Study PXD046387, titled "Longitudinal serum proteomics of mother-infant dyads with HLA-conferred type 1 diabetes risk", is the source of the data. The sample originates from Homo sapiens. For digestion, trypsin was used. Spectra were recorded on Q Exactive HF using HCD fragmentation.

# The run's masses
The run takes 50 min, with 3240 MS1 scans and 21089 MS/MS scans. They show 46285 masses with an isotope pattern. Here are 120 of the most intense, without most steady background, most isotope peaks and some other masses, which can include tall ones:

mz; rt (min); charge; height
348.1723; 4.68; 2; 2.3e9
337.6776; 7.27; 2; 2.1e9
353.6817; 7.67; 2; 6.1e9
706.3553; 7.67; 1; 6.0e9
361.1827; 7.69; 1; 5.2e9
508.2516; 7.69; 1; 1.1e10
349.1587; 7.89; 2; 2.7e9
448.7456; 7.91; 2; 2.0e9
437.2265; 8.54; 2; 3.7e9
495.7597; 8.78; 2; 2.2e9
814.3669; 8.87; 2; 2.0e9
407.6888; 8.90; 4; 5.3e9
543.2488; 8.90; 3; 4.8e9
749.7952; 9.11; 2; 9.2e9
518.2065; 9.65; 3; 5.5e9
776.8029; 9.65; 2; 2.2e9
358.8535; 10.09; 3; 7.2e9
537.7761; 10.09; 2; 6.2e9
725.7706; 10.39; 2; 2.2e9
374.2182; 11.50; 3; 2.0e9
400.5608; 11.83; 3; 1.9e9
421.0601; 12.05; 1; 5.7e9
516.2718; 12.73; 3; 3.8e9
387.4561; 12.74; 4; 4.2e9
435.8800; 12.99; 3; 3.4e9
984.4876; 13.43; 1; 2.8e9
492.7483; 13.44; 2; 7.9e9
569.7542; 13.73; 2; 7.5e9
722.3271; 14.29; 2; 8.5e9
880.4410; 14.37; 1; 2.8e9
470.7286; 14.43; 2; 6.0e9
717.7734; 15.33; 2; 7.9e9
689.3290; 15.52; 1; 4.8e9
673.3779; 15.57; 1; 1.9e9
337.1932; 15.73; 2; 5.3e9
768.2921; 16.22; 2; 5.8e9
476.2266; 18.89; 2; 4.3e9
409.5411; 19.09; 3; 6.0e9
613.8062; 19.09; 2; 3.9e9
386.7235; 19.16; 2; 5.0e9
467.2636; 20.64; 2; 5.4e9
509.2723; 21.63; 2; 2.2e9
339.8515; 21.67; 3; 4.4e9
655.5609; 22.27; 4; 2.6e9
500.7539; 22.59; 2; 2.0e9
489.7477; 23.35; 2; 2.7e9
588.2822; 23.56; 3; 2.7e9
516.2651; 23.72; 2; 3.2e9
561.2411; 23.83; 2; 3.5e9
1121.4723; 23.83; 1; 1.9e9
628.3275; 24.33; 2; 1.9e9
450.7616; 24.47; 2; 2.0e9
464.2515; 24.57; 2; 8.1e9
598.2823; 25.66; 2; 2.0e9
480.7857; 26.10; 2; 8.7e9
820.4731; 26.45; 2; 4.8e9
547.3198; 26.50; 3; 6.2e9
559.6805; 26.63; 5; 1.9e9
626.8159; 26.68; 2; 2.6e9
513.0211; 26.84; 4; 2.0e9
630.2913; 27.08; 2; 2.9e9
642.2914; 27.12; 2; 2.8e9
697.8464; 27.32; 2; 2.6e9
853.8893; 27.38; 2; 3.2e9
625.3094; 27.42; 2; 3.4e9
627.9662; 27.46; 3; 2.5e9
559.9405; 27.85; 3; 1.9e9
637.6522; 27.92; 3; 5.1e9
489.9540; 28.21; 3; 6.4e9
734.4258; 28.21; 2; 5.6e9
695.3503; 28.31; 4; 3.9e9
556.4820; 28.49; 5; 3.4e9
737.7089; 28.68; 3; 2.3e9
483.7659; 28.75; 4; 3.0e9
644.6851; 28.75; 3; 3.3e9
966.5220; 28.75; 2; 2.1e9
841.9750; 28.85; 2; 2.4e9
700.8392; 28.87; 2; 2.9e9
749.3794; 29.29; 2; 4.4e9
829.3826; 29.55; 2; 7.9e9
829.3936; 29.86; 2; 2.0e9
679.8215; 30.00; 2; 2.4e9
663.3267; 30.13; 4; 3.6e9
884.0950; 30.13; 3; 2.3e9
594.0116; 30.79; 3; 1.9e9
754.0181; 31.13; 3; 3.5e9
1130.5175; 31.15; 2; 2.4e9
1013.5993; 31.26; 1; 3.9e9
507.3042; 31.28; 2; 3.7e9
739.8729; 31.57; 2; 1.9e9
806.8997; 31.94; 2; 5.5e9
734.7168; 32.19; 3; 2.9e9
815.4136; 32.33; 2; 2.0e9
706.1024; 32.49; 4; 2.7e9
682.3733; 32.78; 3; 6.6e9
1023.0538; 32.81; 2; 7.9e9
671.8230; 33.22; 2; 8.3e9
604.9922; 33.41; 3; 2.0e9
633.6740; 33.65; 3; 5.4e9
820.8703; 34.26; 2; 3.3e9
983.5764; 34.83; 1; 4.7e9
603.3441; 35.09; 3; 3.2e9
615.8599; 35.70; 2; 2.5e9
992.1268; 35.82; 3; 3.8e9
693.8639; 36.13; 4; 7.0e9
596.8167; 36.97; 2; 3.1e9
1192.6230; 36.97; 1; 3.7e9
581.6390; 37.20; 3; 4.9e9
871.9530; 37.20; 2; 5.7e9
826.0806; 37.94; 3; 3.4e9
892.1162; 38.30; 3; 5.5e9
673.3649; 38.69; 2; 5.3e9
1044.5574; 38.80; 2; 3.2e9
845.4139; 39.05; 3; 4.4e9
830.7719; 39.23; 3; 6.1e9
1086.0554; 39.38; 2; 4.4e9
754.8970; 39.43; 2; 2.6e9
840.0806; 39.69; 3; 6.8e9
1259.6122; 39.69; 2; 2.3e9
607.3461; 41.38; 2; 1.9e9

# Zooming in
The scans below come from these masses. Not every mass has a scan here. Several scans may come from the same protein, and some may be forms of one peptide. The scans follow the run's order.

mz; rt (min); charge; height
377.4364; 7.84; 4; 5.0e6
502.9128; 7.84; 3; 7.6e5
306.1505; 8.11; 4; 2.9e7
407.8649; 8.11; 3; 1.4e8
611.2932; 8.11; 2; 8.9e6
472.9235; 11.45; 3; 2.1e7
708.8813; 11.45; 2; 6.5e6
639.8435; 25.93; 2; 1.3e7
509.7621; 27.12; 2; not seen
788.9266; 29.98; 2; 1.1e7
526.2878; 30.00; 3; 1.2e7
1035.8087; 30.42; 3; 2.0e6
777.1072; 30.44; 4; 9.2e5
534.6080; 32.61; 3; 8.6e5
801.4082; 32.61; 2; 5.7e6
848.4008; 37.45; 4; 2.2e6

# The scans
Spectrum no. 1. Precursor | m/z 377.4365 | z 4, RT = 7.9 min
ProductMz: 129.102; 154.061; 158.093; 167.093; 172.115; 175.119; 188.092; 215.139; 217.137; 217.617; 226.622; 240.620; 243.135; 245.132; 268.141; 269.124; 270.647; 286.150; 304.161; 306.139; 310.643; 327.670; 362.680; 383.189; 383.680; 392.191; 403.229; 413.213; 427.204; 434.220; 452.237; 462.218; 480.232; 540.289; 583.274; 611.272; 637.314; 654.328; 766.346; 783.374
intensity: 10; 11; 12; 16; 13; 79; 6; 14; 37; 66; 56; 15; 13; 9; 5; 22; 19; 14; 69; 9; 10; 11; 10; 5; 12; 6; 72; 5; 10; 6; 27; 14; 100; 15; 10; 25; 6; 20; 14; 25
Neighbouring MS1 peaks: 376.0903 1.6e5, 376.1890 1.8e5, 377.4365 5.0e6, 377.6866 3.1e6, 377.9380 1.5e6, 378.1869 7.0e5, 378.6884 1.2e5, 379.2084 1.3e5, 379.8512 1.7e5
Likeliest peptide: ERGHMLENHVER
Chance of being right: 99%
Other candidates: none in contention
Peak identities: y1-NH3 = 158.093 | y1 = 175.119 | int. LE-CO = 215.139 | int. ML-CO = 217.137 | b4 2+ = 240.620 | int. LE = 243.135 | int. ML = 245.132 | b2-H2O = 268.141 | b2-NH3 = 269.124 | y4 2+ = 270.647 | b2 = 286.150 | y2 = 304.161 | b5 2+ = 306.139 | y5 2+ = 327.670 | b6 2+ = 362.680 | y6-H2O 2+ = 383.189 | y6-NH3 2+ = 383.680 | y6 2+ = 392.191 | y3 = 403.229 | b7 2+ = 427.204 | a4 = 452.237 | b4-H2O = 462.218 | b4 = 480.232 | y4 = 540.289 | a5 = 583.274 | b5 = 611.272 | y5 = 654.328 | y6-NH3 = 766.346 | y6 = 783.374

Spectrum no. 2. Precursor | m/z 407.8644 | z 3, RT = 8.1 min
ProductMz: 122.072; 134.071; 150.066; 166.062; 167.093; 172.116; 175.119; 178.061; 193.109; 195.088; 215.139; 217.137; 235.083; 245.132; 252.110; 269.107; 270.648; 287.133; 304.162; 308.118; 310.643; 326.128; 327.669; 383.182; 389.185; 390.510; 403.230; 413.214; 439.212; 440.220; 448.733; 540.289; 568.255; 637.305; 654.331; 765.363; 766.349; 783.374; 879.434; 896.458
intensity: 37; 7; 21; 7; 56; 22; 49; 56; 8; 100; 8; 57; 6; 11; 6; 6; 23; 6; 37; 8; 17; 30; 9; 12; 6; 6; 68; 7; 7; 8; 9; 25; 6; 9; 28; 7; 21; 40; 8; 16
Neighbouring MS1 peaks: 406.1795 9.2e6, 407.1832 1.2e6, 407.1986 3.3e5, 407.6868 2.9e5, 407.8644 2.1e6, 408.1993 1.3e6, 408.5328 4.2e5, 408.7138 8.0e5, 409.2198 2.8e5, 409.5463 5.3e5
Relative to scan 1, the neutral mass is about 285.15 Da lighter. The peaks in common include that scan's y1, y2, y3, y4, y4 2+, y5, y5 2+ and y6. Moved by the same mass: scan 1's b4 to 195.088 (b2 here), b5 to 326.128 (b3 here).
Likeliest peptide: GHMLENHVER
Chance of being right: 99%
Other candidates: none in contention
Peak identities: a2 = 167.093 | y1 = 175.119 | b2 = 195.088 | int. ML-CO = 217.137 | int. ML = 245.132 | int. NH = 252.110 | int. HM = 269.107 | y4 2+ = 270.648 | y2-NH3 = 287.133 | y2 = 304.162 | b3-H2O = 308.118 | b3 = 326.128 | y5 2+ = 327.669 | y6-H2O 2+ = 383.182 | y3 = 403.230 | b4 = 439.212 | y7-NH3 2+ = 440.220 | y7 2+ = 448.733 | y4 = 540.289 | b5 = 568.255 | y5-NH3 = 637.305 | y5 = 654.331 | y6-H2O = 765.363 | y6-NH3 = 766.349 | y6 = 783.374 | y7-NH3 = 879.434 | y7 = 896.458

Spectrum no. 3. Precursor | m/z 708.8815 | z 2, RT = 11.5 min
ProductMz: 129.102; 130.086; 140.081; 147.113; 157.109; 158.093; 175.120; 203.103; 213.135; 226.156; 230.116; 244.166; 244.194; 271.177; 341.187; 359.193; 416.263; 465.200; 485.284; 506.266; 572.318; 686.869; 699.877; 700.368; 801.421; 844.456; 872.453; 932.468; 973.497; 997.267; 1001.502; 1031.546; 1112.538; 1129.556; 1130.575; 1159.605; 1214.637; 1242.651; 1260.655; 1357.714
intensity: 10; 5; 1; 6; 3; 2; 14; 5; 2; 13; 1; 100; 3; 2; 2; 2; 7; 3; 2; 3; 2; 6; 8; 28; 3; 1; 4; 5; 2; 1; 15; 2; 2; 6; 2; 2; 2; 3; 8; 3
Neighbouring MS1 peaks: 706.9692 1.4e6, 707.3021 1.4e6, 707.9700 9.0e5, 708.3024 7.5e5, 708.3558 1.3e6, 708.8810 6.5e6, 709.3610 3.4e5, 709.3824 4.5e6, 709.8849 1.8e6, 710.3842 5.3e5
Likeliest peptide: RTQVSTQAEQLR
Chance of being right: 99%
Other candidates: none in contention
Peak identities: y1-H2O = 157.109 | y1-NH3 = 158.093 | y1 = 175.120 | y2-NH3 = 271.177 | y3 = 416.263 | b4 = 485.284 | b5 = 572.318 | precursor-H2O 2+ = 699.877 | precursor-NH3 2+ = 700.368 | b7 = 801.421 | b8 = 872.453 | y8 = 932.468 | b9 = 1001.502 | y9 = 1031.546 | b10-NH3 = 1112.538 | b10 = 1129.556 | y10 = 1159.605 | b11 = 1242.651 | y11 = 1260.655

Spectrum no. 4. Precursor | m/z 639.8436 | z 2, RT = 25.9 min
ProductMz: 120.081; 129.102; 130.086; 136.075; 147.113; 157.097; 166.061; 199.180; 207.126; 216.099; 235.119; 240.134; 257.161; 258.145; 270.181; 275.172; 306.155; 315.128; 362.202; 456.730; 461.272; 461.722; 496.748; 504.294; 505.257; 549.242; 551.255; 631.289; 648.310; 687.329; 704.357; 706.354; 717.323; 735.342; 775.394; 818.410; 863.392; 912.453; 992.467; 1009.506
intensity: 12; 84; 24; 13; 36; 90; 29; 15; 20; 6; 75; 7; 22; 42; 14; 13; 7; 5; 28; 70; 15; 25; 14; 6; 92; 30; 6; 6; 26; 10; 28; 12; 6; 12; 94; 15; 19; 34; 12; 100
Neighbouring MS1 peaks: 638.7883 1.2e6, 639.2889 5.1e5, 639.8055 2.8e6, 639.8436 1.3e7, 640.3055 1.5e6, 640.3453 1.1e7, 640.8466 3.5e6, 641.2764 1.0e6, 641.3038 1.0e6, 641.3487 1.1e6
Likeliest peptide: [+43.0058]-LLPHANEVSQK
Chance of being right: 90%
Other candidates: none in contention
Peak identities: a1 = 129.102 | y1-NH3 = 130.086 | y1 = 147.113 | b1 = 157.097 | int. PH-CO = 207.126 | int. SQ = 216.099 | int. PH = 235.119 | y2-H2O = 257.161 | y2-NH3 = 258.145 | b2 = 270.181 | y2 = 275.172 | int. PHA = 306.155 | int. ANE = 315.128 | y3 = 362.202 | y8 2+ = 456.730 | y4 = 461.272 | y9-NH3 2+ = 496.748 | b4 = 504.294 | y9 2+ = 505.257 | int. PHANE = 549.242 | int. PHANEV = 648.310 | y6-NH3 = 687.329 | y6 = 704.357 | y7 = 775.394 | b7 = 818.410 | y8 = 912.453 | y9 = 1009.506

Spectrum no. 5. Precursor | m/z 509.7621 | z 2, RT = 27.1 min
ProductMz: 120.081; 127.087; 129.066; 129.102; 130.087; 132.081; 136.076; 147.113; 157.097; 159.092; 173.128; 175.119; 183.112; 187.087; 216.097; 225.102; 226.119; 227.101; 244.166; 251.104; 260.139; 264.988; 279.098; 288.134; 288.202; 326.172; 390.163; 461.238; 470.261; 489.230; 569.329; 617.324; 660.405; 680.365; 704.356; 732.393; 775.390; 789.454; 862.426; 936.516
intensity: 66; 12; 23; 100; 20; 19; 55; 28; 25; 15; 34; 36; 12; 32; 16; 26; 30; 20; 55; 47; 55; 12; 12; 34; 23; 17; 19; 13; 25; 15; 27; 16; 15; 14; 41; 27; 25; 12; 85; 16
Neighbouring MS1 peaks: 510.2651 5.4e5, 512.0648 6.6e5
Likeliest peptide: [+43.0058]-ISASAEELR
Chance of being right: 90%
Other candidates: none in contention
Peak identities: a1 = 129.102 | b1 = 157.097 | y1 = 175.119 | b2-H2O = 226.119 | y2 = 288.202 | y5 = 617.324 | y6 = 704.356 | y7 = 775.390 | y8 = 862.426

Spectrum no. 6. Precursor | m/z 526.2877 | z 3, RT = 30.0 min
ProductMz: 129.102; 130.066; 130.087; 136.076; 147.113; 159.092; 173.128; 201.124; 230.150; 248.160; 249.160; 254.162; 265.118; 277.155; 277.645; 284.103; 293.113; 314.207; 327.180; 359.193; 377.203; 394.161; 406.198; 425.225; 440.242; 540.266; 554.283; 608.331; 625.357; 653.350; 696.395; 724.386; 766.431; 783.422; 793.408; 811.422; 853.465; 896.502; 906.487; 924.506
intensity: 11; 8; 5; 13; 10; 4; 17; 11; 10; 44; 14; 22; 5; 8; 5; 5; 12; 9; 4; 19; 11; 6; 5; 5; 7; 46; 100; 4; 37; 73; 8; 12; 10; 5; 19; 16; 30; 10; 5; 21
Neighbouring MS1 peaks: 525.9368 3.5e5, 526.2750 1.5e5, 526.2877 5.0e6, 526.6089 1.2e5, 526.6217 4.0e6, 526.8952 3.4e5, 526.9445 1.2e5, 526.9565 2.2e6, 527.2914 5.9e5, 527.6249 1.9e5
Likeliest peptide: RPWNVASLIYETK
Chance of being right: 99%
Other candidates: none in contention
Peak identities: y1-H2O = 129.102 | y1-NH3 = 130.087 | imm(Y) = 136.076 | y1 = 147.113 | imm(W) = 159.092 | int. SL-CO = 173.128 | int. SL = 201.124 | y2-H2O = 230.150 | y2 = 248.160 | int. IY-CO = 249.160 | b2 = 254.162 | int. YE-CO = 265.118 | int. IY = 277.155 | b4 2+ = 277.645 | int. YE = 293.113 | int. SLI = 314.207 | b5 2+ = 327.180 | y3-H2O = 359.193 | y3 = 377.203 | int. YET = 394.161 | int. IYE = 406.198 | b3 = 440.242 | y4 = 540.266 | b4 = 554.283 | a5 = 625.357 | b5 = 653.350 | a6 = 696.395 | b6 = 724.386 | y6 = 766.431 | a7 = 783.422 | b7-H2O = 793.408 | b7 = 811.422 | y7 = 853.465 | b8-H2O = 906.487 | b8 = 924.506

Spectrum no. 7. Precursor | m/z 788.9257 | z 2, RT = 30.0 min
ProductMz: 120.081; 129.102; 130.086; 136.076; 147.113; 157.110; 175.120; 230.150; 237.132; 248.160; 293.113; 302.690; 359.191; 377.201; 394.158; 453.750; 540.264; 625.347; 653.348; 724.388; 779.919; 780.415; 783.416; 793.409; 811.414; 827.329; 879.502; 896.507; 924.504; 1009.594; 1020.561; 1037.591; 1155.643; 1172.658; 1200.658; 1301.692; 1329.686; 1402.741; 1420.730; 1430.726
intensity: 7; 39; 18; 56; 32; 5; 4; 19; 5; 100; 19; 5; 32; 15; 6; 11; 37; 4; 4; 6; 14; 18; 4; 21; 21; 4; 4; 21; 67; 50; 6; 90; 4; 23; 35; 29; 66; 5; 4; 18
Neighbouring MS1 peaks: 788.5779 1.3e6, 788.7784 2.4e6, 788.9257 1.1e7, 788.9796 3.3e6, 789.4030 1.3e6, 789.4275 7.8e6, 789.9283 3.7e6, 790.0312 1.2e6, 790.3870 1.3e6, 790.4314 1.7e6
The same neutral mass as scan 6, at another charge and at about the same time. Recurring here: that scan's b5, b6, b7, b8, y1, y2, y3 and y4.
Likeliest peptide: RPWNVASLIYETK
Chance of being right: 99%
Other candidates: none in contention
Peak identities: y1-H2O = 129.102 | y1-NH3 = 130.086 | imm(Y) = 136.076 | y1 = 147.113 | y2-H2O = 230.150 | b2-NH3 = 237.132 | y2 = 248.160 | int. YE = 293.113 | y3-H2O = 359.191 | y3 = 377.201 | int. YET = 394.158 | b8-H2O 2+ = 453.750 | y4 = 540.264 | b5 = 653.348 | b6 = 724.388 | precursor-H2O 2+ = 779.919 | precursor-NH3 2+ = 780.415 | a7 = 783.416 | b7-H2O = 793.409 | b7 = 811.414 | a8 = 896.507 | b8 = 924.504 | a9 = 1009.594 | b9-NH3 = 1020.561 | b9 = 1037.591 | a10 = 1172.658 | b10 = 1200.658 | a11 = 1301.692 | b11 = 1329.686 | y12-H2O = 1402.741 | y12 = 1420.730 | b12 = 1430.726

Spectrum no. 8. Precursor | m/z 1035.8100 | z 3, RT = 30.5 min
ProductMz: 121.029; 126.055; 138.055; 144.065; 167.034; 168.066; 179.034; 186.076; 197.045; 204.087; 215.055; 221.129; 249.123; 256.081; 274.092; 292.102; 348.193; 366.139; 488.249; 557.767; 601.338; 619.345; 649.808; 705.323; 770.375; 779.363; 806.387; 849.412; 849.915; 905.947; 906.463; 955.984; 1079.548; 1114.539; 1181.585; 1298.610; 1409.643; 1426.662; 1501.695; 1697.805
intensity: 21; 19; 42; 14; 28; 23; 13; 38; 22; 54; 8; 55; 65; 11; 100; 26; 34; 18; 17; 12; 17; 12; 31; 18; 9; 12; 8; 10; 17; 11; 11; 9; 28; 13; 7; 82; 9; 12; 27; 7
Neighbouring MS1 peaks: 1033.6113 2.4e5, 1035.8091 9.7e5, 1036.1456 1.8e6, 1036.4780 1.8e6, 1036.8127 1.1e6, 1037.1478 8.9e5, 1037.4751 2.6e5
Likeliest peptide: TFVLSALQPSPTHSSSNTQR with O-linked sugar of composition HexNAc1Hex1NeuAc2 (+947.323 Da) (unlocalised)
Chance of being right: 90%
Other candidates: none in contention
Peak identities: ox HexNAc fragment = 138.055 | ox HexNAc fragment = 144.065 | ox HexNAc-2H2O = 168.066 | ox HexNAc-H2O = 186.076 | ox HexNAc = 204.087 | a2 = 221.129 | b2 = 249.123 | ox NeuAc-H2O = 274.092 | ox NeuAc = 292.102 | b3 = 348.193 | ox HexHexNAc = 366.139 | y10 2+ = 557.767 | b6-H2O = 601.338 | b6 = 619.345 | y12 2+ = 649.808 | y13-NH3 2+ = 705.323 | y14 2+ = 770.375 | y7 = 779.363 | y16 2+ = 849.412 | y16 2+ 13C = 849.915 | y17 2+ = 905.947 | Y0 2+ = 1079.548 | y10 = 1114.539 | y12 = 1298.610 | y13-NH3 = 1409.643 | y13 = 1426.662 | y16 = 1697.805

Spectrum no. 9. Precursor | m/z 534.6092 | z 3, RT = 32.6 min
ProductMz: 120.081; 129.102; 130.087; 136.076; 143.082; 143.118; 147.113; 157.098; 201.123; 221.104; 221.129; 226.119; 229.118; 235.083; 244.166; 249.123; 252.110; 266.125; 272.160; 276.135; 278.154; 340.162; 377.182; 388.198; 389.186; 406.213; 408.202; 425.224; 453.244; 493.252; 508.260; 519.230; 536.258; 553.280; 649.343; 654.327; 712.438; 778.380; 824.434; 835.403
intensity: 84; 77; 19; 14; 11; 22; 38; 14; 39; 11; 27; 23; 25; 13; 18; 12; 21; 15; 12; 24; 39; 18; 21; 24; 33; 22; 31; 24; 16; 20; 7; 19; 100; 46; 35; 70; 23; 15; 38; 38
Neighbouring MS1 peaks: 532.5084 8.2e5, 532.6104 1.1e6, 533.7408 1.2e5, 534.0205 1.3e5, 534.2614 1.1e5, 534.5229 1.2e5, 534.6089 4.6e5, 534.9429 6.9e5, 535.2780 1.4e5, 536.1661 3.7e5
Likeliest peptide: [+43.0058]-LNHQLEGLTFQMK
Chance of being right: 90%
Other candidates: none in contention
Peak identities: imm(F) = 120.081 | a1 = 129.102 | y1-NH3 = 130.087 | y1 = 147.113 | b1 = 157.098 | int. TF-CO = 221.129 | int. TF = 249.123 | int. NH = 252.110 | int. HQ = 266.125 | int. GLT = 272.160 | int. FQ = 276.135 | y2 = 278.154 | int. TFQ = 377.182 | y3-NH3 = 389.186 | y3 = 406.213 | b3 = 408.202 | int. NHQL = 493.252 | a4 = 508.260 | b4-NH3 = 519.230 | b4 = 536.258 | y4 = 553.280 | b5 = 649.343 | y5 = 654.327 | b6 = 778.380 | y7 = 824.434 | b7 = 835.403

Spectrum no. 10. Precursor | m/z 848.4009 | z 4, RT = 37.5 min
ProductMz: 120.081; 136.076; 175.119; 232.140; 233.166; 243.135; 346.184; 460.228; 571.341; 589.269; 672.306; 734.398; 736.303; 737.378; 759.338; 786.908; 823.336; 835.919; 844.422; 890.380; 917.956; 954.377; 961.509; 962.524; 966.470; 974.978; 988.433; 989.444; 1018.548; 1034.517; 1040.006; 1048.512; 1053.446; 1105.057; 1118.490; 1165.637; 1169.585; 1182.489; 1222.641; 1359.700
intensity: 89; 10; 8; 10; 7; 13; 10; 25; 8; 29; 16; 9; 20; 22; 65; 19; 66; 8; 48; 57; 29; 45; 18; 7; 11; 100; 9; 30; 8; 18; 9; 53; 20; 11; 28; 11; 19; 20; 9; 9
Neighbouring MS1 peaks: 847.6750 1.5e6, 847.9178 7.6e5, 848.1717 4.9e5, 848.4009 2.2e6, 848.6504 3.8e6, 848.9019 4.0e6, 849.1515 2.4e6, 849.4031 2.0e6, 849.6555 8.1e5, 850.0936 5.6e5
Likeliest peptide: GRFPLYNLGFGHNVDFNFLEVMSM[+15.9949]ENNGR
Chance of being right: 99%
Other candidates: none in contention
Peak identities: imm(F) = 120.081 | imm(Y) = 136.076 | y1 = 175.119 | y2 = 232.140 | int. LE = 243.135 | y3 = 346.184 | y4 = 460.228 | b5 = 571.341 | y5 = 589.269 | y6-CH4SO = 672.306 | b6 = 734.398 | y6 = 736.303 | b13 2+ = 737.378 | y7-CH4SO = 759.338 | b14 2+ = 786.908 | y7 = 823.336 | b15 2+ = 844.422 | y8-CH4SO = 890.380 | b16 2+ = 917.956 | y8 = 954.377 | b17-NH3 2+ = 966.470 | b17 2+ = 974.978 | y9-CH4SO = 989.444 | b9 = 1018.548 | b18-NH3 2+ = 1040.006 | b18 2+ = 1048.512 | y9 = 1053.446 | b19 2+ = 1105.057 | y10-CH4SO = 1118.490 | b20 2+ = 1169.585 | y10 = 1182.489 | b11 = 1222.641 | b12 = 1359.700

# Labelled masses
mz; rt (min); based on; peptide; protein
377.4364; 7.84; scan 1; ERGHMLENHVER; ITIH1
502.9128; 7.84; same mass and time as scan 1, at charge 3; ERGHMLENHVER; ITIH1
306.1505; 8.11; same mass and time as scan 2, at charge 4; GHMLENHVER; ITIH1
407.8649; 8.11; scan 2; GHMLENHVER; ITIH1
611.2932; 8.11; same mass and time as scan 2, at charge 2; GHMLENHVER; ITIH1
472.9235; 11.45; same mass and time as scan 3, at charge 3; RTQVSTQAEQLR; APOA4
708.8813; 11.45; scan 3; RTQVSTQAEQLR; APOA4
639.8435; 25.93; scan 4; [+43.0058]-LLPHANEVSQK; APOA4
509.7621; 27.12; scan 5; [+43.0058]-ISASAEELR; APOA4
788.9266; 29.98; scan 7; RPWNVASLIYETK; C9
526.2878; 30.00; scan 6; RPWNVASLIYETK; C9
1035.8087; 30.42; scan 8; TFVLSALQPSPTHSSSNTQR with O-linked sugar of composition HexNAc1Hex1NeuAc2 (+947.323 Da); the site is not settled; ITIH1
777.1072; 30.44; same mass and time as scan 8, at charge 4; TFVLSALQPSPTHSSSNTQR plus O-linked sugar of composition HexNAc1Hex1NeuAc2 (+947.323 Da), site not determined; ITIH1
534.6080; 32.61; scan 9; [+43.0058]-LNHQLEGLTFQMK; APOA4
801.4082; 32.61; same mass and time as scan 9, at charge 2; [+43.0058]-LNHQLEGLTFQMK; APOA4
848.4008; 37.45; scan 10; GRFPLYNLGFGHNVDFNFLEVMSM[+15.9949]ENNGR; ITIH1

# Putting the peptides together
- Scans 1, 2, 8 and 10: 4 peptides of Inter-alpha-trypsin inhibitor heavy chain H1 (ITIH1, P19827). These scans cover residues 426-454, 553-564 and 642-661 of its 911 residues.
- Scans 3, 4, 5 and 9: 4 peptides of Apolipoprotein A-IV (APOA4, P06727). These scans cover residues 113-123, 143-154, 234-246 and 256-264 of its 396 residues.